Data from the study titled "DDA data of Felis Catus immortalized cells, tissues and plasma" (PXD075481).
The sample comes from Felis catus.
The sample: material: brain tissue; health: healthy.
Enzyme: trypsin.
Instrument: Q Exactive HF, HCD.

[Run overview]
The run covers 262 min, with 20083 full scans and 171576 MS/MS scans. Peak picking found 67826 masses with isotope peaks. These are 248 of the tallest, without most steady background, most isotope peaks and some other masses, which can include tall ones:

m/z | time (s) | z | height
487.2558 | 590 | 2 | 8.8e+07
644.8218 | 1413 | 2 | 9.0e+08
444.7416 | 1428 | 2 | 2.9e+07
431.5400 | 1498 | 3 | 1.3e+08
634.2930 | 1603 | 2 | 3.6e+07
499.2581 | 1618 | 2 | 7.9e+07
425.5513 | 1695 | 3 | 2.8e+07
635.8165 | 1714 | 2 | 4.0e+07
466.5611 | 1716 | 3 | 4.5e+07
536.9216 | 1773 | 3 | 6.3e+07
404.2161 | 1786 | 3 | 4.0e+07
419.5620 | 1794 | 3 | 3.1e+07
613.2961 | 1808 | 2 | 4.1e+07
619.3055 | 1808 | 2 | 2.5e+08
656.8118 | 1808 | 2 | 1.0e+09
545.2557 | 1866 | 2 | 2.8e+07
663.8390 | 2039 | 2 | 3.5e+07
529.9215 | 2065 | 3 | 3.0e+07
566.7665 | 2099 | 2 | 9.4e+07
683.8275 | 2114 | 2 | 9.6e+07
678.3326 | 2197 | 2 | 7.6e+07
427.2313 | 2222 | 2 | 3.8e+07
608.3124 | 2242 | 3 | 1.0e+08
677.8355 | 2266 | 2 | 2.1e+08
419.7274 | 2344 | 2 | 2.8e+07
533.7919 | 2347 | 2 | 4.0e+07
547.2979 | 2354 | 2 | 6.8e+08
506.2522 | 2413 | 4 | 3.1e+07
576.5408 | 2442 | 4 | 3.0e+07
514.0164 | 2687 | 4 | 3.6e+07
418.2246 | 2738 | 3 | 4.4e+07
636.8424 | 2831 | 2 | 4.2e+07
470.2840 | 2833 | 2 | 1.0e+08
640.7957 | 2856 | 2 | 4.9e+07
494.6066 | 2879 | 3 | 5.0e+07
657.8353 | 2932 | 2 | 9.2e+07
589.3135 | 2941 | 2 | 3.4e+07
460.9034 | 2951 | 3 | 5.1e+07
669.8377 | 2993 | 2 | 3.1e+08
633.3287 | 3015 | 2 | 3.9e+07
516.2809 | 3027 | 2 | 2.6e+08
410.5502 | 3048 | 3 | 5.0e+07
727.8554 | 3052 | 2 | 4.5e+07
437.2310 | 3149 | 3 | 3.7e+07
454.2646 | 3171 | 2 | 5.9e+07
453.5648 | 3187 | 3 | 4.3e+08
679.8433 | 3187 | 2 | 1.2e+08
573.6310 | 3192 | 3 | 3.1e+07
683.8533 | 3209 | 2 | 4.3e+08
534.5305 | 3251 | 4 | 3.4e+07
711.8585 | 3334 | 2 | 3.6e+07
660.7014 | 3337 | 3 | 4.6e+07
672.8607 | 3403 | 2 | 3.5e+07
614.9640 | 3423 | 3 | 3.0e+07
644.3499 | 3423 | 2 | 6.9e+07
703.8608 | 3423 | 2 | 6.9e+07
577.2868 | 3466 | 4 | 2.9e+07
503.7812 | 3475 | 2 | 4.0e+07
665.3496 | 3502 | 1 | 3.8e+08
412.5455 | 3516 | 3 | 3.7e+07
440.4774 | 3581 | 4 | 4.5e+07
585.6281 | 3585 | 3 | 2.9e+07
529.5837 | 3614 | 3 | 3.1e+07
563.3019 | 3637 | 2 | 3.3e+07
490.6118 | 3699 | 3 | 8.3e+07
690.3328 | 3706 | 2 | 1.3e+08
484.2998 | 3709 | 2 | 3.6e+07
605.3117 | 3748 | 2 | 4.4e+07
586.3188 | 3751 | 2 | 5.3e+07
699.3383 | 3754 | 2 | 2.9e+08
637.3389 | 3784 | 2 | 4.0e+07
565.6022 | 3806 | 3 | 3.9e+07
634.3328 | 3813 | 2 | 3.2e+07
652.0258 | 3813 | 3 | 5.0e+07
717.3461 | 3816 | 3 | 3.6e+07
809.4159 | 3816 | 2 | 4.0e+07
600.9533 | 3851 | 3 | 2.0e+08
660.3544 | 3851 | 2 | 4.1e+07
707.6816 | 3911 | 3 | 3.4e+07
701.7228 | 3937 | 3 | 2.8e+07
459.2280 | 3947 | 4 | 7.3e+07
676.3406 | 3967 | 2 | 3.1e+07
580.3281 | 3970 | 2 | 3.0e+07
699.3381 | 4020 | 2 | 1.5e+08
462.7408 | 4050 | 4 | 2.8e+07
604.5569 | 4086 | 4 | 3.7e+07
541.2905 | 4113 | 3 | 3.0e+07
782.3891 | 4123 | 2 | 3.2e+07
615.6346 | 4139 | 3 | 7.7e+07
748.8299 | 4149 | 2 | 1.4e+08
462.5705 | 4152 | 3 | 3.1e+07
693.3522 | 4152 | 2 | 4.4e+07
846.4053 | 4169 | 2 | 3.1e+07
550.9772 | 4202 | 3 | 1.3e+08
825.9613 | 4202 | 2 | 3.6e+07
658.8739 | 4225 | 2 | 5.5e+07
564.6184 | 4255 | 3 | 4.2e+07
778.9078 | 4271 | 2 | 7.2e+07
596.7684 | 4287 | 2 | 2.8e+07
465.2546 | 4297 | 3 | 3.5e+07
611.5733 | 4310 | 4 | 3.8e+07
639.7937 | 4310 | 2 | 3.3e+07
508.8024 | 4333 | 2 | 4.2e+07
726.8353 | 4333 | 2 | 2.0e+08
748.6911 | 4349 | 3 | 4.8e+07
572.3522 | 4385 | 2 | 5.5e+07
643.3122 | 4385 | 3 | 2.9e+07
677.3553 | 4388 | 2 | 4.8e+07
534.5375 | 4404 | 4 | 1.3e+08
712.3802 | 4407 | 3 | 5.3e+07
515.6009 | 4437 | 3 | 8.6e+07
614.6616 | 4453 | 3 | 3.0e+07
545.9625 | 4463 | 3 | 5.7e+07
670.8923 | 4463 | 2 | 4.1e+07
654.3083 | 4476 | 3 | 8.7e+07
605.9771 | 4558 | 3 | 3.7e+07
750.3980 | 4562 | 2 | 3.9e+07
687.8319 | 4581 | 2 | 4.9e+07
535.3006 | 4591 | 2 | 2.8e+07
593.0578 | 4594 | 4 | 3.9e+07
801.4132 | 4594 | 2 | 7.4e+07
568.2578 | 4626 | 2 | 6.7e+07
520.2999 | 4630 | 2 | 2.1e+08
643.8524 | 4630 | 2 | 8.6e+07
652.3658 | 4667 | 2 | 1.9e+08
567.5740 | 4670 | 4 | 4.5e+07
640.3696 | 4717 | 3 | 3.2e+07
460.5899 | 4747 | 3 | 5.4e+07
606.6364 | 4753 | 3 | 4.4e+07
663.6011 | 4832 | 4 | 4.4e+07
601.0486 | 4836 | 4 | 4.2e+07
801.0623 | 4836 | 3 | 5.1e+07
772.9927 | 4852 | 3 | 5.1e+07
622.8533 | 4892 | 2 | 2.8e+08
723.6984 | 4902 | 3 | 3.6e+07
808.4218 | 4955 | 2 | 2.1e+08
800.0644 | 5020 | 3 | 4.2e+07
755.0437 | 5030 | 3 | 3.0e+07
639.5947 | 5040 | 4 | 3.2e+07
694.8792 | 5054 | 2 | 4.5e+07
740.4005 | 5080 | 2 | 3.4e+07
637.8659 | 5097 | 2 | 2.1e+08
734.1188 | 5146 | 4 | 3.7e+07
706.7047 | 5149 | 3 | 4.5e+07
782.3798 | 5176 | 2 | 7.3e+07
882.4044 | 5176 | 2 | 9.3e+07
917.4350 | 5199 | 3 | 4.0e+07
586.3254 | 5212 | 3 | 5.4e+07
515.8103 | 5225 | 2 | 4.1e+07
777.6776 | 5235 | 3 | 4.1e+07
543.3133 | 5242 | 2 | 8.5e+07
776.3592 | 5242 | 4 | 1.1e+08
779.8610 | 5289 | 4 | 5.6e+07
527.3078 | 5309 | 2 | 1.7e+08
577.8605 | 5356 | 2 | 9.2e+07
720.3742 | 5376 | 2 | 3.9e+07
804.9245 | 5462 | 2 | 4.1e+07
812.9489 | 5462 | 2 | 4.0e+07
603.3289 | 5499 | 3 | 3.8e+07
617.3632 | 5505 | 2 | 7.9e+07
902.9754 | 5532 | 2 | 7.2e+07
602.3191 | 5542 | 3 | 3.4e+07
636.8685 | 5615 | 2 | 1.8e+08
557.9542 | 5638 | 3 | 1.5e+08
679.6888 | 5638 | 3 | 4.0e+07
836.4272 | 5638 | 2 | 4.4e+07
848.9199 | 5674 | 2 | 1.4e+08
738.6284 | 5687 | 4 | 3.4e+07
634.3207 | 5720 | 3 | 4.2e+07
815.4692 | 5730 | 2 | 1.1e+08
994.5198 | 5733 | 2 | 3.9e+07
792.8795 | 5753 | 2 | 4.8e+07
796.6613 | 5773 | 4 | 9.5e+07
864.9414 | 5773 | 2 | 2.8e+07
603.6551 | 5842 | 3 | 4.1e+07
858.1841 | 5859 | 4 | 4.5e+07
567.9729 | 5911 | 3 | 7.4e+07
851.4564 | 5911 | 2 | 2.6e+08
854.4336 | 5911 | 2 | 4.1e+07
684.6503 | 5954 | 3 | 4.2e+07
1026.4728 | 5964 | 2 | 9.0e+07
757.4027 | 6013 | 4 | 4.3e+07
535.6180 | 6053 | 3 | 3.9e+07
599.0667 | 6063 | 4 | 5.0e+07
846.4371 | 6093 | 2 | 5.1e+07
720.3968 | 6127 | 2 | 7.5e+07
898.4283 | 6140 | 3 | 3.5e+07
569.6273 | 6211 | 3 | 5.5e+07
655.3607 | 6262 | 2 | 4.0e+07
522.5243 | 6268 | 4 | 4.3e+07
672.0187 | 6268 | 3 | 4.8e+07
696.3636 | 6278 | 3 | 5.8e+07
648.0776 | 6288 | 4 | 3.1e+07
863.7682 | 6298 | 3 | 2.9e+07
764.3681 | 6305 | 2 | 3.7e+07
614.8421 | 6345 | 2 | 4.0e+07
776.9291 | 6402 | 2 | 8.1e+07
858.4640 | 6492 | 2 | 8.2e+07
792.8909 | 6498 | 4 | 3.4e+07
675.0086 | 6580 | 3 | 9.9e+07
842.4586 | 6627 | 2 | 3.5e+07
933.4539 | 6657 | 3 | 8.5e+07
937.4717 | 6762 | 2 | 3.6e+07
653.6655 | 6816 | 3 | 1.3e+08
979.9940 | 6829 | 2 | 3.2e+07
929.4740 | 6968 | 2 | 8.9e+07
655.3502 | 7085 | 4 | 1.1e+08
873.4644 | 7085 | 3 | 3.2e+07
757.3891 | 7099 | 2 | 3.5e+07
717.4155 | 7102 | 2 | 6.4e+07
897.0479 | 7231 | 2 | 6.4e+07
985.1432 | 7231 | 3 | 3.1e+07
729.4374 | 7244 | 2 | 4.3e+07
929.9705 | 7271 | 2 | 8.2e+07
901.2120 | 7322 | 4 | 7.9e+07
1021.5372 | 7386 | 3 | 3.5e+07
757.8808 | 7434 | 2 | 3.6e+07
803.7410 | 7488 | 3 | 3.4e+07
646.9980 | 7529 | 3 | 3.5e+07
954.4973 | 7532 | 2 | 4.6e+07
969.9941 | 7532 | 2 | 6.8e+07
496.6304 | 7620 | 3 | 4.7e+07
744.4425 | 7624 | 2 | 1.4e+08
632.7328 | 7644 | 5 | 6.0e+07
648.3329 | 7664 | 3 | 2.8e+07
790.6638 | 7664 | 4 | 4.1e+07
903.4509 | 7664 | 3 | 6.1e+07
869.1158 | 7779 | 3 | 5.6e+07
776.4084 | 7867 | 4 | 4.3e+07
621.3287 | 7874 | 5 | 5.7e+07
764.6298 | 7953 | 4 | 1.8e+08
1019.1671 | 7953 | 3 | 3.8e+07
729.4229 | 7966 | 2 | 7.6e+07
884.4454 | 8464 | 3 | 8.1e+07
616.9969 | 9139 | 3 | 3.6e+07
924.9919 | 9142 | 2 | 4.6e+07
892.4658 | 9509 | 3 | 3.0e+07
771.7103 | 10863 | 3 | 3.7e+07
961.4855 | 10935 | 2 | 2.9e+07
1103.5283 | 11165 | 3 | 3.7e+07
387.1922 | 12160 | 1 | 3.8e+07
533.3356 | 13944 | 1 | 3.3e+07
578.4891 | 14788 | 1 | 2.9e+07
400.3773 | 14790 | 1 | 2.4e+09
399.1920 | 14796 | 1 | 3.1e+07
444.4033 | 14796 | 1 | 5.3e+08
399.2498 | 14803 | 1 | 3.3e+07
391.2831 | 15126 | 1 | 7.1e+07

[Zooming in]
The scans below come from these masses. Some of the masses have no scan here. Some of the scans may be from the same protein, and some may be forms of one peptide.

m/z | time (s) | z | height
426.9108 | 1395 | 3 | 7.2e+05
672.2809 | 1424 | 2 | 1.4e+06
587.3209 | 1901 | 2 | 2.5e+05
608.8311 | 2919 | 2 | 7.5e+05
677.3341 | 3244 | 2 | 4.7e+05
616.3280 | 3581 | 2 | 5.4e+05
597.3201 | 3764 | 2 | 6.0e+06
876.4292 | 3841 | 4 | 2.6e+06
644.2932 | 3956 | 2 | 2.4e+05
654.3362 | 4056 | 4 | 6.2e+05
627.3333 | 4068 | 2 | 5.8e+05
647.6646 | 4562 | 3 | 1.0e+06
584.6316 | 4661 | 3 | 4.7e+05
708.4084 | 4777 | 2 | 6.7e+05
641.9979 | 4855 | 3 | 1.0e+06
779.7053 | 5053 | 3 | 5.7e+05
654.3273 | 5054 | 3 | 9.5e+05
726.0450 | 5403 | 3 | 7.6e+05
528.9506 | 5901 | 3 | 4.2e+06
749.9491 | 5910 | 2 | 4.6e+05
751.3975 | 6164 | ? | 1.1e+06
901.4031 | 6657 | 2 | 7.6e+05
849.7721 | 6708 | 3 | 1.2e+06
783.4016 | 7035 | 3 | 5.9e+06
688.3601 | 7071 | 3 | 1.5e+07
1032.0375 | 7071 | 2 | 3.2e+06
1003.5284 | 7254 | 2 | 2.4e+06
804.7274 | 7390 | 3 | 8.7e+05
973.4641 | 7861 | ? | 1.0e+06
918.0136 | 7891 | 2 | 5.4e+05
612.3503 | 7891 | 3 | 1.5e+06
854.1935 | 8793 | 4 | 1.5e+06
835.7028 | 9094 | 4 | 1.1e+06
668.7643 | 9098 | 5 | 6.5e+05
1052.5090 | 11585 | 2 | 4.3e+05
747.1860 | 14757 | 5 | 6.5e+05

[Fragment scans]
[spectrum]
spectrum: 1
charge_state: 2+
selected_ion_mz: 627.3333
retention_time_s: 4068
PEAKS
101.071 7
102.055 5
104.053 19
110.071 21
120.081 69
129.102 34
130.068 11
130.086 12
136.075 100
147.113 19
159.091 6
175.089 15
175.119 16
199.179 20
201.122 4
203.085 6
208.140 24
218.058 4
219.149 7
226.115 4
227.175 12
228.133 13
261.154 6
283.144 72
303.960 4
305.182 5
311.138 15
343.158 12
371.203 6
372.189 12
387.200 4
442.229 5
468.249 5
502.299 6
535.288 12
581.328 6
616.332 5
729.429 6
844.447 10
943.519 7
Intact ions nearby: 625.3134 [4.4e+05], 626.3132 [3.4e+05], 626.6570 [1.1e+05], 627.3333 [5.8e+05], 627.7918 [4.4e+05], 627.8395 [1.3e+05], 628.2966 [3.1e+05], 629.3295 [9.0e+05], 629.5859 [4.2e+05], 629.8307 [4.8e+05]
Peak annotations: 147.113 [y1 +K] | 261.154 [y2 +N] | 502.299 [y4 +IQ] | 616.332 [y5 +N] | 729.429 [y6 +I] | 844.447 [y7 +D] | 943.519 [y8 +V] | 311.138 [b2 +YF] | 129.102 [y1-H2O] | 130.086 [y1-NH3] | 371.203 [y3-H2O] | 372.189 [y3-NH3] | 283.144 [a2] | 228.133 [IN internal] | 343.158 [DIN internal] | 442.229 [VDIN internal] | 101.071 [immonium Q] | 120.081 [immonium F] | 136.075 [immonium Y]
ID: YFVDINIQNK (very strong, 99%)
Source protein: Syntabulin (SYBU, A0ABI7WH63)

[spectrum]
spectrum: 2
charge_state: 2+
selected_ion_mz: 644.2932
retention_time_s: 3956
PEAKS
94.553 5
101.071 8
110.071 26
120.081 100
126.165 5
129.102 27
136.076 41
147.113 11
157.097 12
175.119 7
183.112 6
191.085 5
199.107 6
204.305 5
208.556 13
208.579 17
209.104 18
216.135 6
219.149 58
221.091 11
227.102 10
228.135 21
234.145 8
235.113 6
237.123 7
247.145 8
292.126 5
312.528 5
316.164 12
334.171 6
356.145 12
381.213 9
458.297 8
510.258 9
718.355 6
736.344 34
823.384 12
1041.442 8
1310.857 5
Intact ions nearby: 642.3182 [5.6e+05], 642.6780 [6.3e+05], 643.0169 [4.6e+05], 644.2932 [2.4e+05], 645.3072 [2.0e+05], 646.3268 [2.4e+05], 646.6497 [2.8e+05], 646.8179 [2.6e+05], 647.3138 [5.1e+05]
Peak annotations: 147.113 [y1 +K] | 234.145 [y2 +S] | 381.213 [y3 +F] | 510.258 [y4 +E] | 736.344 [y6 +PE] | 823.384 [y7 +S] | 1041.442 [y9 +SM] | 247.145 [b2 +VF] | 334.171 [b3 +S] | 129.102 [y1-H2O] | 216.135 [y2-H2O] | 316.164 [b3-H2O] | 219.149 [a2] | 199.107 [PE-CO internal] | 227.102 [PE internal] | 356.145 [PEE internal] | 120.081 [immonium F]
ID: VFSMSPEEFSK (very strong, 99%)
Source protein: HP domain-containing protein (DMTN, A0ABI7Z725)

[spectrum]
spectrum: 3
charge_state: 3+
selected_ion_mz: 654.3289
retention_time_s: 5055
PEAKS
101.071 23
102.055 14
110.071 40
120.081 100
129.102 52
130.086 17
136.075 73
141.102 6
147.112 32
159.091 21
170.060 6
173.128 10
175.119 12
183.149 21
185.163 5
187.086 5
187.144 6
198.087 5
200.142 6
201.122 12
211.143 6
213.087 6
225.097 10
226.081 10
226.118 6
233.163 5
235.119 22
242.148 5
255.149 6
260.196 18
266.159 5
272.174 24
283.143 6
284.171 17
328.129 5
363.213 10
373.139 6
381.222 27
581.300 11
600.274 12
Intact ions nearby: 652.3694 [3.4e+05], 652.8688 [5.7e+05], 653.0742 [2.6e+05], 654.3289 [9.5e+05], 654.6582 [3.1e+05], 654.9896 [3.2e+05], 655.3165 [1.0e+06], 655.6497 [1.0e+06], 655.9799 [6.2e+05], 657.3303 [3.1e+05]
Peak annotations: 147.112 [y1 +K] | 284.171 [y2 +H] | 381.222 [y3 +P] | 581.300 [y5 +EA] | 129.102 [y1-H2O] | 130.086 [y1-NH3] | 266.159 [y2-H2O] | 363.213 [y3-H2O] | 272.174 [a2] | 235.119 [PH internal] | 242.148 [IQ internal] | 101.071 [immonium Q] | 102.055 [immonium E] | 110.071 [immonium H] | 120.081 [immonium F] | 136.075 [immonium Y] | 159.091 [immonium W]
ID: WIQDEVEFGYIEAPHK (strong, 90%)
Source protein: Protein-arginine deiminase (PADI2, A0ABI8AK59)

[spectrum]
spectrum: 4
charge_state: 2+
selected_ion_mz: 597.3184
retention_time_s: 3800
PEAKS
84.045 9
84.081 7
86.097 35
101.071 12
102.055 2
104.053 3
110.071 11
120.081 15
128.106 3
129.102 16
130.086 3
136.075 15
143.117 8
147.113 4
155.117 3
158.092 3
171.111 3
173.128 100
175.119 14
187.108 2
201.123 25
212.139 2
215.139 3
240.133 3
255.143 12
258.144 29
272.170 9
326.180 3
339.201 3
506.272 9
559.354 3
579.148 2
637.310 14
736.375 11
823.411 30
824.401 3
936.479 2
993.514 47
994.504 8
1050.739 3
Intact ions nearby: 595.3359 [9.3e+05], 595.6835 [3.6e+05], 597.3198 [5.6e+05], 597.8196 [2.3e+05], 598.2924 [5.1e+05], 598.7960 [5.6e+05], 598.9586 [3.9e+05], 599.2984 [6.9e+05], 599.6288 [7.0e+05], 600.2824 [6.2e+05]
Peak annotations: 175.119 [y1 +R] | 272.170 [y2 +P] | 506.272 [y4 +YA] | 637.310 [y5 +M] | 736.375 [y6 +V] | 823.411 [y7 +S] | 993.514 [y9 +GL] | 201.123 [b2 +TV] | 258.144 [b3 +G] | 158.092 [y1-NH3] | 255.143 [y2-NH3] | 326.180 [y3-NH3] | 240.133 [b3-H2O] | 173.128 [a2] | 143.117 [GL-CO internal] | 171.111 [GL internal] | 187.108 [SV internal] | 86.097 [immonium L/I] | 104.053 [immonium M] | 136.075 [immonium Y]
ID: TVGLSVMYAPR (very strong, 99%)
Source protein: Ig-like domain-containing protein (MAG, A0ABI7YTL6)

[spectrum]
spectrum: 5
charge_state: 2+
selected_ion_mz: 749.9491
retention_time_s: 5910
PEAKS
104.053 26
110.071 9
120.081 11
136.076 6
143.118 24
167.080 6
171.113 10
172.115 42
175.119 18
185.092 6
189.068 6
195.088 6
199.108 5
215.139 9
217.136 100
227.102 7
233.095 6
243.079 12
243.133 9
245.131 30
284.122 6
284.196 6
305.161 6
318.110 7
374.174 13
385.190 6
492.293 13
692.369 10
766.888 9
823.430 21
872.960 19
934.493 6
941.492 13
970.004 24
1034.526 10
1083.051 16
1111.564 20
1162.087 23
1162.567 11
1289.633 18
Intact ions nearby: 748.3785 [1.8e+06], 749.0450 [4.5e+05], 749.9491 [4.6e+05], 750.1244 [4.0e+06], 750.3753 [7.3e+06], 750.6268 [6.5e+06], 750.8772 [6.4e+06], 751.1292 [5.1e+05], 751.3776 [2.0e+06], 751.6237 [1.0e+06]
Peak annotations: 171.113 [b2 +LG] | 284.196 [b3 +L] | 143.118 [a2]
ID: LGLLGLSNTIALEGK (weak, 60%)
Source protein: Ketoreductase domain-containing protein (HSD17B4, A0ABI7YHU8), if the peptide is right

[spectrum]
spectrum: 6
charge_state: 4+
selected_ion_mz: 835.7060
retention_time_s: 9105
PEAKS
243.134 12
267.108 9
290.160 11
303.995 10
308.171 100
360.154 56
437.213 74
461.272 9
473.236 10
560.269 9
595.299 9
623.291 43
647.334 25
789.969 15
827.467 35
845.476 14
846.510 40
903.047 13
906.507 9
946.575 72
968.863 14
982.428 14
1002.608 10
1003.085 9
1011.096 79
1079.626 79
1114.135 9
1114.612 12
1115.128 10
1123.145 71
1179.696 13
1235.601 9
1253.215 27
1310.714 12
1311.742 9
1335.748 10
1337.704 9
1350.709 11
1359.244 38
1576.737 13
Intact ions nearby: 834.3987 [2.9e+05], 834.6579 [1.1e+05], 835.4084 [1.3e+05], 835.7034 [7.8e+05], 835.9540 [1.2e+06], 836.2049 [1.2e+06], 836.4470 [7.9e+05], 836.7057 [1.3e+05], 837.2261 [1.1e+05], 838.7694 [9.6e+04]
Peak annotations: 827.467 [y7] | 789.969 [y13++] | 846.510 [y14++ +L] | 903.047 [y15++ +L] | 946.575 [y16++ +S] | 1011.096 [y17++ +E] | 1079.626 [y18++ +H] | 1123.145 [y19++ +S] | 1179.696 [y20++ +L] | 1253.215 [y21++ +F] | 1310.714 [y22++ +D] | 1359.244 [y23++ +P] | 906.507 [y23+++] | 308.171 [b3 +GHI] | 437.213 [b4 +E] | 623.291 [b5 +W] | 982.428 [b8 +PDF] | 1335.748 [y11-NH3] | 1114.135 [y19-H2O++] | 1114.612 [y19-NH3++] | 290.160 [b3-H2O] | 595.299 [a5] | 243.134 [IE internal] | 267.108 [HE internal] | 360.154 [PDF internal] | 473.236 [PDFL internal] | 560.269 [PDFLS internal]
ID: GHIEWPDFLSHESLLLLQQLRPQNSLLR (very strong, 99%)
Source protein: KIAA1045 RING finger domain-containing protein (PHF24, A0ABI7XJB5)

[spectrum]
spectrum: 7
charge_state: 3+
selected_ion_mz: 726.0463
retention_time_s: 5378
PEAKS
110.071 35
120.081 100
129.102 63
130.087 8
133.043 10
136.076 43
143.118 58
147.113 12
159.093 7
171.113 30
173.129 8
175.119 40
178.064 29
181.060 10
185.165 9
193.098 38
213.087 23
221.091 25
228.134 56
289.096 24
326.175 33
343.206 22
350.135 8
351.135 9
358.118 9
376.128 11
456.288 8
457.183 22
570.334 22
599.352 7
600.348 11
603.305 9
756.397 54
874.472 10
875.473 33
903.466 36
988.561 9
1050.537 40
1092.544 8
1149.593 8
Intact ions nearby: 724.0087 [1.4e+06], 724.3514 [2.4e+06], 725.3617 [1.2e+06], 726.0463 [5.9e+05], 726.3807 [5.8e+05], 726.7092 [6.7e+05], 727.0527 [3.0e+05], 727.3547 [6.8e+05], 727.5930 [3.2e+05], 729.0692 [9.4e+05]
Peak annotations: 175.119 [y1 +R] | 343.206 [y3 +PA] | 456.288 [y4 +L] | 570.334 [y5 +N] | 756.397 [y7 +GE] | 903.466 [y8 +F] | 1050.537 [y9 +F] | 1149.593 [y10 +V] | 289.096 [b2 +C[Carbamidomethyl]Q] | 376.128 [b3 +S] | 358.118 [b3-H2O] | 457.183 [b4-H2O] | 133.043 [a1] | 213.087 [PD internal] | 228.134 [NL internal] | 120.081 [immonium F]
ID: C[Carbamidomethyl]QSVVKPDIVFFGENLPAR (very strong, 99%)
Source protein: NAD-dependent protein deacetylase sirtuin-2 (SIRT2, A0ABI8A887)

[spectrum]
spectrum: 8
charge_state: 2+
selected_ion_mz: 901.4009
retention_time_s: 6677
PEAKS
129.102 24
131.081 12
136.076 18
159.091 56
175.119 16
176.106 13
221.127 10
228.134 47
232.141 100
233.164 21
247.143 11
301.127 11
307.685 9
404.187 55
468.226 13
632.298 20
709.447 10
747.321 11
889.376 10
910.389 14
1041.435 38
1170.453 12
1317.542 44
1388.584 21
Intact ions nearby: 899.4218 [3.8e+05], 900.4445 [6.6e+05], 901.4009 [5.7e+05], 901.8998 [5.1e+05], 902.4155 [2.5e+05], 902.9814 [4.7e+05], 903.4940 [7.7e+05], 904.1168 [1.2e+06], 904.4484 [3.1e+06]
Peak annotations: 175.119 [y1 +R] | 232.141 [y2 +G] | 404.187 [y4 +GD] | 632.298 [y6 +LD] | 747.321 [y7 +D] | 910.389 [y8 +Y] | 1041.435 [y9 +M] | 1317.542 [y11 +FE] | 1388.584 [y12 +A] | 228.134 [b2 +LN] | 468.226 [b4-NH3] | 301.127 [NW internal] | 136.076 [immonium Y] | 159.091 [immonium W]
ID: LNWAFEMYDLDGDGR (very strong, 99%)
Source protein: Hippocalcin-like protein 4 (HPCAL4, A0ABI8AHS7)

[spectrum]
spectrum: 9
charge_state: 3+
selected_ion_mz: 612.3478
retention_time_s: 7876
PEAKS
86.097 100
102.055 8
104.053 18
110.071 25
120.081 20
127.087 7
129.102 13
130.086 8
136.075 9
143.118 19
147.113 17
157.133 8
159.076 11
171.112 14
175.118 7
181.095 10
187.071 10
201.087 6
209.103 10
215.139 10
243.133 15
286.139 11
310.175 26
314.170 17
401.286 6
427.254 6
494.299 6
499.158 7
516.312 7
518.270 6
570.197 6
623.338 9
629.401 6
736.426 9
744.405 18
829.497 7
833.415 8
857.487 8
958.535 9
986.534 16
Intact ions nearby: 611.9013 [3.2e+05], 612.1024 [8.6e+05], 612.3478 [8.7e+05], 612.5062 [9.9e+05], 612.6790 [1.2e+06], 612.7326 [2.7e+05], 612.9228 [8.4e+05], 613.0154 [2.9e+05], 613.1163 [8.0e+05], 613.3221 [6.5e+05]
Peak annotations: 147.113 [y1 +K] | 310.175 [y2 +Y] | 494.299 [y4 +AI] | 623.338 [y5 +E] | 736.426 [y6 +I] | 215.139 [b2 +IT] | 744.405 [b6] | 857.487 [b7 +L] | 986.534 [b8 +E] | 129.102 [y1-H2O] | 130.086 [y1-NH3] | 829.497 [a7] | 958.535 [a8] | 201.087 [EA internal] | 243.133 [LE internal] | 314.170 [IEA internal] | 427.254 [IIEA internal] | 86.097 [immonium L/I] | 102.055 [immonium E] | 104.053 [immonium M] | 136.075 [immonium Y]
ID: ITRLEMLEIIEAIYK (very strong, 99%)
Source protein: Hippocalcin-like protein 4 (HPCAL4, A0ABI8AHS7)

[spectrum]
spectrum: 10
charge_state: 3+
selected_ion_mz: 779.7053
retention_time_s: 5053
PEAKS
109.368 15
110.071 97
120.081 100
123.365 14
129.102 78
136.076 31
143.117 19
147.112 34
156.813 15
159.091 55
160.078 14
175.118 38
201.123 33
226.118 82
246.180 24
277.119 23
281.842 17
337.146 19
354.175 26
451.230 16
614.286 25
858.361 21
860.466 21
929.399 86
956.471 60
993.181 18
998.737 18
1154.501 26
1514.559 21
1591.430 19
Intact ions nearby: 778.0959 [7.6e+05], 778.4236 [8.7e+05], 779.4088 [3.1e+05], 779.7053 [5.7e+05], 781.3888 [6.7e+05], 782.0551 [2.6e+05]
Peak annotations: 147.112 [y1 +K] | 246.180 [y2 +V] | 956.471 [y8] | 451.230 [b4] | 226.118 [b4++] | 614.286 [b5 +Y] | 858.361 [b7 +ED] | 929.399 [b8 +A] | 1154.501 [b10 +PQ] | 129.102 [y1-H2O] | 277.119 [EF internal] | 354.175 [PQQ internal] | 110.071 [immonium H] | 120.081 [immonium F] | 136.076 [immonium Y]
ID: IEAHYEDAPQQVFSAEFEVK (strong, 90%)
Source protein: Complement C3 (C3, A0ABI8ASK7)

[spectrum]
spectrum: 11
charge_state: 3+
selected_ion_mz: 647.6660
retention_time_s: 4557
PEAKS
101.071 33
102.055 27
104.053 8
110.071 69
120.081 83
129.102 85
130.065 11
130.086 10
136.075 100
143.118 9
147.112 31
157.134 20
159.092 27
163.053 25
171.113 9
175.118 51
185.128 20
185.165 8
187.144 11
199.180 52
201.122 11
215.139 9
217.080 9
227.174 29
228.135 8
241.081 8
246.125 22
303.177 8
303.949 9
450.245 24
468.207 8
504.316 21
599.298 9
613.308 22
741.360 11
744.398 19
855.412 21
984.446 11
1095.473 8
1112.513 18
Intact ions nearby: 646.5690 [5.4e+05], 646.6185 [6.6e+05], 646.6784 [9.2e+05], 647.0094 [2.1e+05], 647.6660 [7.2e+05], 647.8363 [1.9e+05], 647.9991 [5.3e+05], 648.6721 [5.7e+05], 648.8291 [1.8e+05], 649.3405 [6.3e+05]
Peak annotations: 175.118 [y1 +R] | 303.177 [y2 +Q] | 450.245 [y3 +F] | 613.308 [y4 +Y] | 741.360 [y5 +Q] | 855.412 [y6 +N] | 984.446 [y7 +E] | 1112.513 [y8 +Q] | 227.174 [b2 +IL] | 1095.473 [y8-NH3] | 599.298 [b6-H2O] | 199.180 [a2] | 201.122 [LS internal] | 217.080 [SE internal] | 228.135 [VQ internal] | 101.071 [immonium Q] | 102.055 [immonium E] | 120.081 [immonium F] | 136.075 [immonium Y]
ID: ILSSESLVQENQYFQR (very strong, 99%)
Source protein: Protein-arginine deiminase (PADI2, A0ABI8AK59)

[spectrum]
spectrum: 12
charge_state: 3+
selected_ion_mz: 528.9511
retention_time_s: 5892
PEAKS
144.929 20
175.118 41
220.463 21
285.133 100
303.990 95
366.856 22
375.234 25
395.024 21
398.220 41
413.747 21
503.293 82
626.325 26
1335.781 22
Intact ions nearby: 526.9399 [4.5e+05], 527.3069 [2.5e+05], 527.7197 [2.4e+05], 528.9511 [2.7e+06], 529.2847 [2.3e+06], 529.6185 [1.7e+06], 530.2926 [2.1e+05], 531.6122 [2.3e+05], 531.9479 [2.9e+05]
Peak annotations: 175.118 [y1 +R] | 375.234 [y3 +SI] | 503.293 [y4 +Q] | 285.133 [b2 +FH] | 398.220 [b3 +L] | 626.325 [b5 +LD]
ID: FHLLDIDDLQSIR (very strong, 99%)
Source protein: Carbonyl reductase (NADPH) (A0ABI8AGH8)

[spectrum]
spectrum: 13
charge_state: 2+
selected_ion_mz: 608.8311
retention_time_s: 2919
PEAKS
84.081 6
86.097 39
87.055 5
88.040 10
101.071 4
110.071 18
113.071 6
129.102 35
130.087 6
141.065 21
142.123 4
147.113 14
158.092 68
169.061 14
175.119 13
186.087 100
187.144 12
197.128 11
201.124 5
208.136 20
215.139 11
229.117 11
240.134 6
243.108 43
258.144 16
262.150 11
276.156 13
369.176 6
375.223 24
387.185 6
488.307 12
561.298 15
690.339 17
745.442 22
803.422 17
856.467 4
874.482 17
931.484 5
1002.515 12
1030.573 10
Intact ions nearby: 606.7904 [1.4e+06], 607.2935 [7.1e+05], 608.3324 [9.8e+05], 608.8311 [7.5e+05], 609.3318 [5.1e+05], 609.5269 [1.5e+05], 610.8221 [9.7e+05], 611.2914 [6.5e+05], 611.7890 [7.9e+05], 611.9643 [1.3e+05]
Peak annotations: 175.119 [y1 +R] | 262.150 [y2 +S] | 561.298 [y5 +GLE] | 690.339 [y6 +E] | 803.422 [y7 +L] | 931.484 [y8 +Q] | 1002.515 [y9 +A] | 215.139 [b2 +IT] | 158.092 [y1-NH3] | 197.128 [b2-H2O] | 187.144 [a2] | 387.185 [GLES internal] | 86.097 [immonium L/I] | 101.071 [immonium Q]
ID: ITAQLEGLESR (very strong, 99%)
Source protein: Microtubule actin crosslinking factor 1 (MACF1, A0ABI8AGN4)
Another precursor seems to contribute: NAGVEGSLIVEK (2+), giving 147.113 [y1] | 186.087 [b2] | 243.108 [b3] | 276.156 [y2] | 375.223 [y3] | 488.307 [y4] | 745.442 [y7] | 874.482 [y8] | 1030.573 [y10]

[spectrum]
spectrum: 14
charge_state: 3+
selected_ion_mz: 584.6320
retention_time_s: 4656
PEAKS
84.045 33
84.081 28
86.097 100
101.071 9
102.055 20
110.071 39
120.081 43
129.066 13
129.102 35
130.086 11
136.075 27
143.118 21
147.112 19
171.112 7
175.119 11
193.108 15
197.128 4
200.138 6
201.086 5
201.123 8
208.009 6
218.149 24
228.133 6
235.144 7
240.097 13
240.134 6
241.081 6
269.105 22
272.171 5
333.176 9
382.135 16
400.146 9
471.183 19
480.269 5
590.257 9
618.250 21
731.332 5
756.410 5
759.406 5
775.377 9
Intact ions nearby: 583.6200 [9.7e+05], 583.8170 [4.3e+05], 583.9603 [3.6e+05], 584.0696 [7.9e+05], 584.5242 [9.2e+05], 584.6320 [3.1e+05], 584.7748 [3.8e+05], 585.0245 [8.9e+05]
Peak annotations: 175.119 [y1 +R] | 272.171 [y2 +P] | 480.269 [y4 +AH] | 756.410 [y6 +YL] | 101.071 [a1] | 84.045 [immonium Q-NH3] | 86.097 [immonium L/I] | 110.071 [immonium H] | 120.081 [immonium F] | 136.075 [immonium Y]
ID: QASTQFSFVYLAHPR (strong, 90%)
Source protein: RAVE complex protein Rav1 C-terminal domain-containing protein (DMXL2, A0ABI7ZRS9)

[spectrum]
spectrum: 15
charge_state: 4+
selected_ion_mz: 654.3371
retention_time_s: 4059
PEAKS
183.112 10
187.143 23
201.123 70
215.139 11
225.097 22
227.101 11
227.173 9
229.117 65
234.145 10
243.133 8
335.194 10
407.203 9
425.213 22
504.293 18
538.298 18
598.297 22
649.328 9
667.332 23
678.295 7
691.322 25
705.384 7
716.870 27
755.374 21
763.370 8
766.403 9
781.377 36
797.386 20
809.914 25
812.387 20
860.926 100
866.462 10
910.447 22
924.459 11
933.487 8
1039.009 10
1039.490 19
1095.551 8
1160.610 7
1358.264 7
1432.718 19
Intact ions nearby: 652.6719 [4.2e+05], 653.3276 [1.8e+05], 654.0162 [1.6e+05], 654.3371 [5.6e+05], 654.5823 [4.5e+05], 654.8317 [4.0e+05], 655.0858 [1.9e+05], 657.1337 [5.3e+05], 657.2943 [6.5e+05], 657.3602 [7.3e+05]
Peak annotations: 504.293 [y4] | 924.459 [y7 +QYE] | 1039.490 [y8 +D] | 598.297 [y9++ +R] | 691.322 [y11++ +AD] | 755.374 [y12++ +K] | 812.387 [y13++ +N] | 860.926 [y14++ +P] | 1039.009 [y17++ +ENL] | 1095.551 [y18++ +L] | 225.097 [b2 +HS] | 425.213 [b4 +TV] | 538.298 [b5 +L] | 667.332 [b6 +E] | 781.377 [b7 +N] | 407.203 [b4-H2O] | 649.328 [b6-H2O] | 763.370 [b7-H2O] | 183.112 [TV-H2O internal] | 201.123 [TV internal] | 215.139 [LE-CO internal] | 227.173 [LL internal] | 243.133 [LE internal]
ID: HSTVLENLPNKADRDQYELLCR (very strong, 99%)
Source protein: Serotransferrin (TF, A0ABI7XZV6)

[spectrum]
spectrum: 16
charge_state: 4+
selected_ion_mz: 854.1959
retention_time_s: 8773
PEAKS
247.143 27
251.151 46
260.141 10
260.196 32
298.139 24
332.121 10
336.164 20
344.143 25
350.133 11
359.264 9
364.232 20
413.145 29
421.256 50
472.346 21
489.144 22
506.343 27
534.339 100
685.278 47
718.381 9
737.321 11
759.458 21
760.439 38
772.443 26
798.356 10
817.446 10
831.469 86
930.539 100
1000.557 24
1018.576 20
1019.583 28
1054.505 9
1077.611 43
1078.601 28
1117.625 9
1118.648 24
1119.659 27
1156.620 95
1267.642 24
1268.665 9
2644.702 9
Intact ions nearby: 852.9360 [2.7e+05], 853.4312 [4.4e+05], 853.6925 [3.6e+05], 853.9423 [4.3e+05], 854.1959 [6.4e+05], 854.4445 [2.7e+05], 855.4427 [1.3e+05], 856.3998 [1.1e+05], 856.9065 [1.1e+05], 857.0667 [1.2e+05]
Peak annotations: 260.196 [y2 +LK] | 359.264 [y3 +V] | 472.346 [y4 +I] | 759.458 [y7 +TAD] | 1156.620 [y11] | 251.151 [b2 +LH] | 364.232 [b3 +L] | 421.256 [b4 +G] | 534.339 [b5 +I] | 760.439 [b7 +PE] | 831.469 [b8 +A] | 930.539 [b9 +V] | 1077.611 [b10 +F] | 1267.642 [y12-NH3] | 506.343 [a5] | 247.143 [VF internal] | 260.141 [MK internal] | 298.139 [PEA internal] | 332.121 [DSF-H2O internal] | 344.143 [VED internal] | 350.133 [DSF internal]
ID: LHLGIPEAVFVEDVDSFMKQPGNETADIVLK picked at isotope +2 (moderate, 80%) / LHLGIPEAVFVEDVDSFMKQ[Deamidated]PGNETADIVLK picked at isotope +1 (very weak, 10%)
Source protein: Prefoldin subunit 3 (VBP1, A0ABI7VUC2)

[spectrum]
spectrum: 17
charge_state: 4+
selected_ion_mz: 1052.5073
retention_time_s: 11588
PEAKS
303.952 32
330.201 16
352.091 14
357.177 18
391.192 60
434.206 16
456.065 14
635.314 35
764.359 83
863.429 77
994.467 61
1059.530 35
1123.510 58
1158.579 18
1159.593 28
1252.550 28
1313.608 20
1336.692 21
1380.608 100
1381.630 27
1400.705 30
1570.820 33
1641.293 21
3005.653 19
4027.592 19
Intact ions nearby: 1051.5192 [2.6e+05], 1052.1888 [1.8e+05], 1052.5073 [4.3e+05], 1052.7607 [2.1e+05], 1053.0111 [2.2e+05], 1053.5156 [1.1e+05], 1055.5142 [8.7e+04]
Peak annotations: 391.192 [y3 +TDR] | 635.314 [y5 +ML] | 764.359 [y6 +E] | 863.429 [y7 +V] | 994.467 [y8 +M] | 1123.510 [y9 +E] | 1252.550 [y10 +E] | 1380.608 [y12 +GA] | 357.177 [EQV internal]
ID: ERLQEELSQAESTIDELKEQVDAALGAEEMVEMLTDR picked at isotope +1 (strong, 85%)
Source protein: Dynactin subunit 1 (DCTN1, A0ABI7YC85)

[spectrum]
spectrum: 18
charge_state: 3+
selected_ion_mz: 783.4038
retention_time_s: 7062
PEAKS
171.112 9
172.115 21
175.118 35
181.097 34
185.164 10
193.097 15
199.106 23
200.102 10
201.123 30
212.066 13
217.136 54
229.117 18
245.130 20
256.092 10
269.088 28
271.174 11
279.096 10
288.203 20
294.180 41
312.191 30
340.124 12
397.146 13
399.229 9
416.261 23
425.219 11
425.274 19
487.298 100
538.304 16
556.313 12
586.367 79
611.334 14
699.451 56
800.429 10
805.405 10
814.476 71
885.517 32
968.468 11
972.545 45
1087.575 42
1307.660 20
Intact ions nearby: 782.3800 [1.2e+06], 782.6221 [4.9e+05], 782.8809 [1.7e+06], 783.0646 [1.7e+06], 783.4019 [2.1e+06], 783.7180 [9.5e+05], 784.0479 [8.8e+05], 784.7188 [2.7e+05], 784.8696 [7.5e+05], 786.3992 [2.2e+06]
Peak annotations: -
ID: none found
Seems to contain ions of: MLPTIIADNAGYDSADLVAQLR (3+), giving 175.118 [y1] | 245.130 [b2] | 288.203 [y2] | 416.261 [y3] | 487.298 [y4] | 556.313 [b5] | 586.367 [y5] | 699.451 [y6] | 814.476 [y7] | 885.517 [y8] | 972.545 [y9] | 1087.575 [y10] | 1307.660 [y12]

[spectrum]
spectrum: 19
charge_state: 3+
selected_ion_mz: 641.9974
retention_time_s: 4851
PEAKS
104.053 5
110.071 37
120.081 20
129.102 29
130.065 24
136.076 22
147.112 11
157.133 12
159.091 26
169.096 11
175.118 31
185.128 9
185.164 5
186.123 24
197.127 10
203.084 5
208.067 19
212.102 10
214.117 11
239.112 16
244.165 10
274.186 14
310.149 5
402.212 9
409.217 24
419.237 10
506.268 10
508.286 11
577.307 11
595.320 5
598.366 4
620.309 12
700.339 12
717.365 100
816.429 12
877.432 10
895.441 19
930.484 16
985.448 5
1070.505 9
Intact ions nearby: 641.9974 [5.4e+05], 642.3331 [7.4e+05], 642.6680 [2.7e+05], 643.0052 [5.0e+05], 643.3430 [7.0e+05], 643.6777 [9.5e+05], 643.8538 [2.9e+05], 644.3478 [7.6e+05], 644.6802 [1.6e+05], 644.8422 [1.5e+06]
Peak annotations: 175.118 [y1 +R] | 419.237 [y3 +PF] | 506.268 [y4 +S] | 620.309 [y5 +N] | 717.365 [y6 +P] | 816.429 [y7 +V] | 930.484 [y8 +N] | 239.112 [b2 +HT] | 310.149 [b3 +A] | 409.217 [b4 +V] | 508.286 [b5 +V] | 595.320 [b6 +S] | 895.441 [b9 +WGG] | 402.212 [y3-NH3] | 700.339 [y6-NH3] | 577.307 [b6-H2O] | 877.432 [b9-H2O] | 186.123 [VN-CO internal] | 197.127 [VP internal] | 212.102 [PN internal] | 214.117 [VN internal] | 110.071 [immonium H] | 120.081 [immonium F] | 159.091 [immonium W]
ID: HTAVVSWGGVNVPNSPFR (very strong, 99%)
Source protein: Calponin-homology (CH) domain-containing protein (FLNA, A0ABI7VSR4)

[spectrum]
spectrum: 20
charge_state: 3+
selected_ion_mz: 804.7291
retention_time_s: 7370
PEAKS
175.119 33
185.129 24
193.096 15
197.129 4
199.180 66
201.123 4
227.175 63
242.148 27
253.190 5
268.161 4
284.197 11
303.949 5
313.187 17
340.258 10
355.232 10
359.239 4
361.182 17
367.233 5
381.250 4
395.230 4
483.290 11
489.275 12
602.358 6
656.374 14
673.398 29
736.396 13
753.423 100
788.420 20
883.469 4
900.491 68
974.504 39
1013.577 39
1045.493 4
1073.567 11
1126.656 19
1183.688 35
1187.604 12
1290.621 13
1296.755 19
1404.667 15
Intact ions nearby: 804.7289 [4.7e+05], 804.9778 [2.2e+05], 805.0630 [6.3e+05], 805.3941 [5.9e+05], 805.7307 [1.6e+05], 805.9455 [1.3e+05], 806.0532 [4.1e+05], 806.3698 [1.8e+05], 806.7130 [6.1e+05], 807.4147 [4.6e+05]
Peak annotations: 175.119 [y1 +R] | 361.182 [y3 +AD] | 489.275 [y4 +K] | 602.358 [y5 +L] | 673.398 [y6 +A] | 788.420 [y7 +D] | 974.504 [y8 +W] | 1073.567 [y9 +V] | 1187.604 [y10 +N] | 1290.621 [y11 +C] | 1404.667 [y12 +N] | 227.175 [b2 +LL] | 340.258 [b3 +L] | 656.374 [y6-NH3] | 199.180 [a2] | 185.129 [LA internal] | 242.148 [LAG internal] | 355.232 [LLAG internal]
ID: LLLAGYDDFNCNVWDALKADR (very strong, 99%)
Source protein: G protein subunit beta 1 (GNB1, A0ABI8AFA2)

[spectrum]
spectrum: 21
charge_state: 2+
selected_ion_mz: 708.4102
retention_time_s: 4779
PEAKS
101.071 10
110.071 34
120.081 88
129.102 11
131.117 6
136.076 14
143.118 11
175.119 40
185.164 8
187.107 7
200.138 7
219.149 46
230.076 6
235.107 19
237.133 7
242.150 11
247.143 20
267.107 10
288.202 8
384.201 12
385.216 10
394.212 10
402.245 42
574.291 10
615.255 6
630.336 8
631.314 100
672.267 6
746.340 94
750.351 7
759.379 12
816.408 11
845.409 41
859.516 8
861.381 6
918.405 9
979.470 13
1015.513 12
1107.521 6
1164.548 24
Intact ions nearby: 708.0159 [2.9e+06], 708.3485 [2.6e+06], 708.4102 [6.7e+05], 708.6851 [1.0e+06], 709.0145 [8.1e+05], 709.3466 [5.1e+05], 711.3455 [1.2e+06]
Peak annotations: 859.516 [y9] | 242.150 [b2 +IQ] | 129.102 [y1-H2O] | 101.071 [immonium Q]
ID: IQESVGSIIGVVSK (weak, 60%)
Source protein: Ketoreductase domain-containing protein (HSD17B4, A0ABI7YHU8), if the peptide is right
Another precursor seems to contribute: VFFVHEGYQGLVDGGDNIR (3+), giving 175.119 [y1] | 247.143 [b2] | 288.202 [y2] | 394.212 [b3] | 402.245 [y3] | 574.291 [y5] | 630.336 [b5] | 631.314 [y6] | 746.340 [y7] | 759.379 [b6] | 816.408 [b7] | 845.409 [y8] | 979.470 [b8] | 1015.513 [y10] | 1107.521 [b9] | 1164.548 [b10]

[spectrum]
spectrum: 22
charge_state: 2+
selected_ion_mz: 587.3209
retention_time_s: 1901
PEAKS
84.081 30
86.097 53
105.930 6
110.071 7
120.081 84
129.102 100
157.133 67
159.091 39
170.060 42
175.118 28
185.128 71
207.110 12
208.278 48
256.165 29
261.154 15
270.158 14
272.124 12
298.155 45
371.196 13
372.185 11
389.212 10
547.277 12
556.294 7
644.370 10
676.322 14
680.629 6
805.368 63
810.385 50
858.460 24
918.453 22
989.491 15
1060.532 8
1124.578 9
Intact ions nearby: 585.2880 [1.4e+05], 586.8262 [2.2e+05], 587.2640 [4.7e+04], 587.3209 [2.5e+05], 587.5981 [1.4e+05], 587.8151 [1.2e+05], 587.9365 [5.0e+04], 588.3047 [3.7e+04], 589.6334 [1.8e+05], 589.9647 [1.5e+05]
Peak annotations: 175.118 [y1 +R] | 547.277 [y5] | 676.322 [y6 +E] | 805.368 [y7 +E] | 918.453 [y8 +I] | 989.491 [y9 +A] | 1060.532 [y10 +A] | 185.128 [b2 +LA] | 256.165 [b3 +A] | 157.133 [a2] | 86.097 [immonium L/I]
ID: LAAIEESGVER (strong, 90%)
Source protein: Proteasome subunit beta (PSMB6, A0ABI7ZXE7)

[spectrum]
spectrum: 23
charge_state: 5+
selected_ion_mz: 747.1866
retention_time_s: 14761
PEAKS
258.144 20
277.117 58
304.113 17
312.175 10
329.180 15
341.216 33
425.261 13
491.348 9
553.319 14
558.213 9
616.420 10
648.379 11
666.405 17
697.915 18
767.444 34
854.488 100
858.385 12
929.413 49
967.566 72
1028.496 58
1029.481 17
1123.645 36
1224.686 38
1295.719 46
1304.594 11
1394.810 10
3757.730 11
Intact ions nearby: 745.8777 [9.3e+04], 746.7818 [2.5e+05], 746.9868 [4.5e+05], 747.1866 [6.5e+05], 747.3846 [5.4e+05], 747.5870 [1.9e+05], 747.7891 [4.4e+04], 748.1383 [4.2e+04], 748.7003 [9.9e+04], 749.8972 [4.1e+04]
Peak annotations: 312.175 [y2 +HR] | 425.261 [y3 +I] | 553.319 [y4 +Q] | 666.405 [y5 +L] | 767.444 [y6 +T] | 854.488 [y7 +S] | 967.566 [y8 +I] | 1123.645 [y10 +GV] | 1224.686 [y11 +T] | 1295.719 [y12 +A] | 648.379 [y12++] | 1394.810 [y13 +V] | 697.915 [y13++] | 858.385 [b7] | 929.413 [b8 +A] | 1028.496 [b9 +V] | 1304.594 [b11 +FE] | 329.180 [a3] | 258.144 [KE internal] | 277.117 [FE internal] | 304.113 [SDT internal] | 341.216 [VLQ internal]
ID: DLQEDKEAVFEVSDTMSAVLQVATGVISTLQIHR picked at isotope +2 (strong, 85%)
Source protein: Argininosuccinate lyase (ASL, A0ABI7XXS6)

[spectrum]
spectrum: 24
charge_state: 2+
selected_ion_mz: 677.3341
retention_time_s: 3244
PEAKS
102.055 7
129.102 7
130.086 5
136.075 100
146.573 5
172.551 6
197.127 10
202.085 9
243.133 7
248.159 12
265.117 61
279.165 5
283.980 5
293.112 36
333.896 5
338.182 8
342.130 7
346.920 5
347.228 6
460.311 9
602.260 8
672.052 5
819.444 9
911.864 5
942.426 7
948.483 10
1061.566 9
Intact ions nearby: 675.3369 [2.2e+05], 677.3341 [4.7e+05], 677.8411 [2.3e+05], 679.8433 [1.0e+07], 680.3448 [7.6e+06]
Peak annotations: 248.159 [y2 +TK] | 347.228 [y3 +V] | 460.311 [y4 +I] | 819.444 [y7 +ETE] | 948.483 [y8 +E] | 1061.566 [y9 +L] | 293.112 [b2 +YE] | 129.102 [y1-H2O] | 130.086 [y1-NH3] | 265.117 [a2] | 243.133 [EL internal] | 102.055 [immonium E] | 136.075 [immonium Y]
ID: YELEETEIVTK (very strong, 99%)
Source protein: Caldesmon 1 (CALD1, A0ABI7WYJ1)

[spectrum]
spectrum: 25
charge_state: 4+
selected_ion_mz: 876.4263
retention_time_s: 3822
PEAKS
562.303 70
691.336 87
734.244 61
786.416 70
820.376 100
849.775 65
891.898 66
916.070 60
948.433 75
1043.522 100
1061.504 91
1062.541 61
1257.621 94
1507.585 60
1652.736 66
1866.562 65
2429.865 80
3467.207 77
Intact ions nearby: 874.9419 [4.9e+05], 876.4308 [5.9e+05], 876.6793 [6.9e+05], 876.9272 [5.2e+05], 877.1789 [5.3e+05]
Peak annotations: 562.303 [y5] | 691.336 [y6 +E] | 820.376 [y7 +E] | 948.433 [y8 +Q] | 1061.504 [y9 +L] | 1257.621 [y11 +PV] | 786.416 [b8] | 1043.522 [b10 +QE]
ID: RGTVEGSVQEVQEEKEAEASTPVLQEESSVNR picked at isotope +1 (moderate, 80%) / RGTVEGSVQEVQ[Deamidated]EEKEAEASTPVLQEESSVNR (very weak, 5%)
Source protein: KIAA1045 RING finger domain-containing protein (PHF24, A0ABI7XJB5)

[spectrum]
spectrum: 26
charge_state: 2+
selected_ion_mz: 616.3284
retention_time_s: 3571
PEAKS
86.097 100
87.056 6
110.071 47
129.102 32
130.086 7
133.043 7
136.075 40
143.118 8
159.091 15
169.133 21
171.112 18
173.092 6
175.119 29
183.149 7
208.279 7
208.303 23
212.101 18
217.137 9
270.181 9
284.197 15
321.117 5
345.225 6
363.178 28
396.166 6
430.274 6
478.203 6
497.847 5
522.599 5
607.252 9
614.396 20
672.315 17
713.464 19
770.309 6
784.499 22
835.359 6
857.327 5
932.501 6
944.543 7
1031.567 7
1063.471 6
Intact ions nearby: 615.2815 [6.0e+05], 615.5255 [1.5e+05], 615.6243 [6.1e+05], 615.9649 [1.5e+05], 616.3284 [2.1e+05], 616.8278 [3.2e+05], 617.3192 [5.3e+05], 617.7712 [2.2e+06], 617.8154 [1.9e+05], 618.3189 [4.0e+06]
Peak annotations: 175.119 [y1 +R] | 614.396 [y5] | 713.464 [y6 +V] | 784.499 [y7 +A] | 944.543 [y8 +C[Carbamidomethyl]] | 1031.567 [y9 +S] | 173.092 [a2] | 86.097 [immonium L/I] | 87.056 [immonium N] | 133.043 [immonium C(cam)]
ID: EASC[Carbamidomethyl]AVNLVLR (very strong, 99%)
Source protein: non-specific serine/threonine protein kinase (STK39, A0ABI7Z1A7)

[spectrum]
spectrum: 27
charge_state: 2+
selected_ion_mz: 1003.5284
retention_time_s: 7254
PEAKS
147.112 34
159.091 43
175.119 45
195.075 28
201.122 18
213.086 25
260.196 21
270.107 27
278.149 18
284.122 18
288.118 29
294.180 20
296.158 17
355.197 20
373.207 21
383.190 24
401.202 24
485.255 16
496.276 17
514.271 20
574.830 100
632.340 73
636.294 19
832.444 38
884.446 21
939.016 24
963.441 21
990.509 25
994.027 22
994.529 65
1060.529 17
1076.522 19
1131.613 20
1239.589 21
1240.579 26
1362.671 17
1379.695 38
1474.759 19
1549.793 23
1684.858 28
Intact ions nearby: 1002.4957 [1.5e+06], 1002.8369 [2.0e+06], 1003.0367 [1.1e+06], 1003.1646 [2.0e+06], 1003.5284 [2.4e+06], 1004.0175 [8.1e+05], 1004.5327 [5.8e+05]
Peak annotations: 147.112 [y1 +K] | 294.180 [y2 +F] | 514.271 [y4 +GY] | 990.509 [b8] | 1379.695 [b11 +IFE] | 1549.793 [b13 +IG] | 1362.671 [b11-NH3] | 1474.759 [b12-H2O] | 994.529 [parent-H2O++]
ID: YRLPYPEAIFEIGYFK (strong, 90%)
Source protein: NAD-dependent protein deacetylase sirtuin-2 (SIRT2, A0ABI8A887)

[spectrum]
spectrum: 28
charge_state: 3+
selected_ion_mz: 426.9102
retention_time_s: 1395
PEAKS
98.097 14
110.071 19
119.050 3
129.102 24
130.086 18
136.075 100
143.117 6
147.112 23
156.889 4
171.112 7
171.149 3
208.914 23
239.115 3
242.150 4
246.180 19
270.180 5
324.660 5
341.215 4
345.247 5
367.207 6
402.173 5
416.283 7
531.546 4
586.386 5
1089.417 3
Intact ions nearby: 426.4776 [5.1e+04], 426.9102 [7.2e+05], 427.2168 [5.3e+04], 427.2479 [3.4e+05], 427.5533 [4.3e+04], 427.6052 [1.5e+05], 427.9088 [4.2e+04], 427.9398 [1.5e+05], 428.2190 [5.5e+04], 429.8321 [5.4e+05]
Peak annotations: 147.112 [y1 +K] | 246.180 [y2 +V] | 345.247 [y3 +V] | 416.283 [y4 +A] | 586.386 [y6 +AV] | 367.207 [b3 +KTH] | 129.102 [y1-H2O] | 130.086 [y1-NH3] | 143.117 [AV-CO internal] | 171.112 [AV internal] | 239.115 [TH internal] | 242.150 [AVA internal] | 270.180 [VAV internal] | 341.215 [AVAV internal] | 402.173 [THY internal] | 110.071 [immonium H] | 136.075 [immonium Y]
ID: KTHYYAVAVVK (very strong, 99%)
Source protein: Serotransferrin (TF, A0ABI7XZV6)

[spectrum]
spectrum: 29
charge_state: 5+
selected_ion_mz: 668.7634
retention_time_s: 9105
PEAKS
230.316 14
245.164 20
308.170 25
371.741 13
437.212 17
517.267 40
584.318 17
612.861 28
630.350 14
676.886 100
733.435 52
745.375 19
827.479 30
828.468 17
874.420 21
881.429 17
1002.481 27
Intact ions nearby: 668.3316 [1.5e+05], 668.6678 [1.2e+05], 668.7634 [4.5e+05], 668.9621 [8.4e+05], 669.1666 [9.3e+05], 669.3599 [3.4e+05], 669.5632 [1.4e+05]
Same neutral mass as scan 6, at another charge and at about the same time. The peaks in common include that scan's b3, b4 and y7.
Peak annotations: 827.479 [y7] | 612.861 [y10++ +QLR] | 676.886 [y11++ +Q] | 733.435 [y12++ +L] | 308.170 [b3 +GHI] | 437.212 [b4 +E] | 881.429 [b15++]
ID: GHIEWPDFLSHESLLLLQQLRPQNSLLR (strong, 90%)
Source protein: KIAA1045 RING finger domain-containing protein (PHF24, A0ABI7XJB5)

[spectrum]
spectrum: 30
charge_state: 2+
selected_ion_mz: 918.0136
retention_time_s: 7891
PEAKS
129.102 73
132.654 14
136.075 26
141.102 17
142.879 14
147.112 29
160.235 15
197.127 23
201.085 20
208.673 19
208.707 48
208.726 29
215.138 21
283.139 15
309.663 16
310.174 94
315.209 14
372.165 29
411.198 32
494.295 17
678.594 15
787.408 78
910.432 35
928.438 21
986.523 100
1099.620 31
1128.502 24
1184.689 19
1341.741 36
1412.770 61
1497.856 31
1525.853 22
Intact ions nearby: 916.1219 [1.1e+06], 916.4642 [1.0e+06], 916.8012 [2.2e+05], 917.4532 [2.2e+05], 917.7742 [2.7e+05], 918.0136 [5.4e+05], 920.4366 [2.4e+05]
The same neutral mass as scan 9, at another charge and at about the same time. Recurring here: that scan's b2, b8, y1, y2 and y4.
Peak annotations: 147.112 [y1 +K] | 310.174 [y2 +Y] | 494.295 [y4 +AI] | 215.138 [b2 +IT] | 986.523 [b8] | 1099.620 [b9 +I] | 1341.741 [b11 +IE] | 1412.770 [b12 +A] | 1525.853 [b13 +I] | 129.102 [y1-H2O] | 197.127 [b2-H2O] | 1497.856 [a13] | 201.085 [EA internal] | 136.075 [immonium Y]
ID: ITRLEMLEIIEAIYK (very strong, 99%)
Source protein: Hippocalcin-like protein 4 (HPCAL4, A0ABI8AHS7)

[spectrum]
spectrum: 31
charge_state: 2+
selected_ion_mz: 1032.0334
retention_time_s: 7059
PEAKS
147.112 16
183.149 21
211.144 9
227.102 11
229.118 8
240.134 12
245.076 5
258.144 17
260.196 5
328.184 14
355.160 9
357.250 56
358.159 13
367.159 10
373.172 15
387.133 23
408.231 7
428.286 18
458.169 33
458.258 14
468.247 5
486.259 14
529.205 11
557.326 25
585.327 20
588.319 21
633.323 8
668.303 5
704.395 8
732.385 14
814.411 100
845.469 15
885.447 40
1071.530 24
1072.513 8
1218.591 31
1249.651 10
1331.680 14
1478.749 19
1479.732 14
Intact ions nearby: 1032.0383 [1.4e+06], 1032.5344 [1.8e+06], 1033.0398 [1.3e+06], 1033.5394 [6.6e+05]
Peak annotations: 147.112 [y1 +K] | 260.196 [y2 +L] | 357.250 [y3 +P] | 428.286 [y4 +A] | 588.319 [y5 +C[Carbamidomethyl]] | 814.411 [y7 +PE] | 885.447 [y8 +A] | 1071.530 [y9 +W] | 1218.591 [y10 +F] | 1331.680 [y11 +I] | 1478.749 [y12 +F] | 258.144 [b2 +KE] | 373.172 [b3 +D] | 486.259 [b4 +L] | 585.327 [b5 +V] | 732.385 [b6 +F] | 845.469 [b7 +I] | 1249.651 [b10 +FWA] | 240.134 [b2-H2O] | 355.160 [b3-H2O] | 468.247 [b4-H2O] | 458.258 [a4] | 557.326 [a5] | 704.395 [a6] | 183.149 [PL-CO internal] | 211.144 [PL internal] | 227.102 [PE internal] | 229.118 [DL internal] | 245.076 [ED internal] | 328.184 [DLV internal] | 358.159 [EDL internal] | 387.133 [PEC[Carbamidomethyl] internal] | 458.169 [APEC[Carbamidomethyl] internal] | 668.303 [PEC[Carbamidomethyl]APL internal]
ID: KEDLVFIFWAPEC[Carbamidomethyl]APLK (very strong, 99%)
Source protein: ADF-H domain-containing protein (MANF, A0ABI7ZQ15)

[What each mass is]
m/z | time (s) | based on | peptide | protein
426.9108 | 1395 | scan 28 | KTHYYAVAVVK | Serotransferrin (A0ABI7XZV6)
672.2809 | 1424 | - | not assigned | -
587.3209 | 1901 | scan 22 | LAAIEESGVER | PSMB6
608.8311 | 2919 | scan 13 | ITAQLEGLESR | MACF1
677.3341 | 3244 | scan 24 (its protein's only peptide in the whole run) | YELEETEIVTK | CALD1 (rests on one peptide)
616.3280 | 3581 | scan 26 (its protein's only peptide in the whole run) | EASC[Carbamidomethyl]AVNLVLR | STK39 (rests on one peptide)
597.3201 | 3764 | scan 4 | TVGLSVMYAPR | MAG
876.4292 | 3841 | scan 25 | RGTVEGSVQEVQEEKEAEASTPVLQEESSVNR picked at isotope +1 (uncertain) | PHF24
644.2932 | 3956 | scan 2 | VFSMSPEEFSK | DMTN
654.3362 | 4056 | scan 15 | HSTVLENLPNKADRDQYELLCR | Serotransferrin (A0ABI7XZV6)
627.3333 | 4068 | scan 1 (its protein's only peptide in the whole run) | YFVDINIQNK | SYBU (rests on one peptide)
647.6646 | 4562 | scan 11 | ILSSESLVQENQYFQR | PADI2
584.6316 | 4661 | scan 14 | QASTQFSFVYLAHPR | DMXL2
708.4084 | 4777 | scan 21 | IQESVGSIIGVVSK (uncertain) | HSD17B4, if the peptide is right
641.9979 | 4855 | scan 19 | HTAVVSWGGVNVPNSPFR | FLNA
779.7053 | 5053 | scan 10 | IEAHYEDAPQQVFSAEFEVK | Complement C3 (A0ABI8ASK7)
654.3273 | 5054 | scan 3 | WIQDEVEFGYIEAPHK | PADI2
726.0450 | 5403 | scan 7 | C[Carbamidomethyl]QSVVKPDIVFFGENLPAR | SIRT2
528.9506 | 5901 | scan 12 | FHLLDIDDLQSIR | Carbonyl reductase (NADPH) (A0ABI8AGH8)
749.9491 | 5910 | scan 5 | LGLLGLSNTIALEGK (uncertain) | HSD17B4, if the peptide is right
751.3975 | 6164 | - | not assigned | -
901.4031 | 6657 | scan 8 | LNWAFEMYDLDGDGR | HPCAL4
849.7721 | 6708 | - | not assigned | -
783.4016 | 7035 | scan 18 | not assigned | -
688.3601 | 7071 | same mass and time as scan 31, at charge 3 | KEDLVFIFWAPEC[Carbamidomethyl]APLK | MANF
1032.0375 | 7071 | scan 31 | KEDLVFIFWAPEC[Carbamidomethyl]APLK | MANF
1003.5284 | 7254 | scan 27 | YRLPYPEAIFEIGYFK | SIRT2
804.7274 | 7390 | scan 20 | LLLAGYDDFNCNVWDALKADR | GNB1
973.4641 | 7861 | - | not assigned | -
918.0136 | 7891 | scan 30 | ITRLEMLEIIEAIYK | HPCAL4
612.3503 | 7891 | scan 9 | ITRLEMLEIIEAIYK | HPCAL4
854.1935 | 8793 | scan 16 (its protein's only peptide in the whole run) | LHLGIPEAVFVEDVDSFMKQPGNETADIVLK picked at isotope +2 (uncertain) | VBP1 (rests on one peptide)
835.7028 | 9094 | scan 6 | GHIEWPDFLSHESLLLLQQLRPQNSLLR | PHF24
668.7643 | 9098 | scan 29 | GHIEWPDFLSHESLLLLQQLRPQNSLLR | PHF24
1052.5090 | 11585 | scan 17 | ERLQEELSQAESTIDELKEQVDAALGAEEMVEMLTDR picked at isotope +1 | DCTN1
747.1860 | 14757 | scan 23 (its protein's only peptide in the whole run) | DLQEDKEAVFEVSDTMSAVLQVATGVISTLQIHR picked at isotope +2 | ASL (rests on one peptide)

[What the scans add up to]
- Scans 3 and 11: 2 peptides of Protein-arginine deiminase (PADI2, A0ABI8AK59). These scans cover residues 348-363 and 531-546 of its 665 residues.
- Scans 6, 25 and 29: 2 peptides of KIAA1045 RING finger domain-containing protein (PHF24, A0ABI7XJB5). These scans cover residues 45-76 and 261-288 of its 400 residues.
- Scans 7 and 27: 2 peptides of NAD-dependent protein deacetylase sirtuin-2 (SIRT2, A0ABI8A887). These scans cover residues 154-169 and 268-286 of its 434 residues.
- Scans 8, 9 and 30: 2 peptides of Hippocalcin-like protein 4 (HPCAL4, A0ABI8AHS7). These scans cover residues 166-195 of its 256 residues.
- Scans 15 and 28: 2 peptides of Serotransferrin (TF, A0ABI7XZV6). These scans cover residues 111-121 and 231-252 of its 708 residues.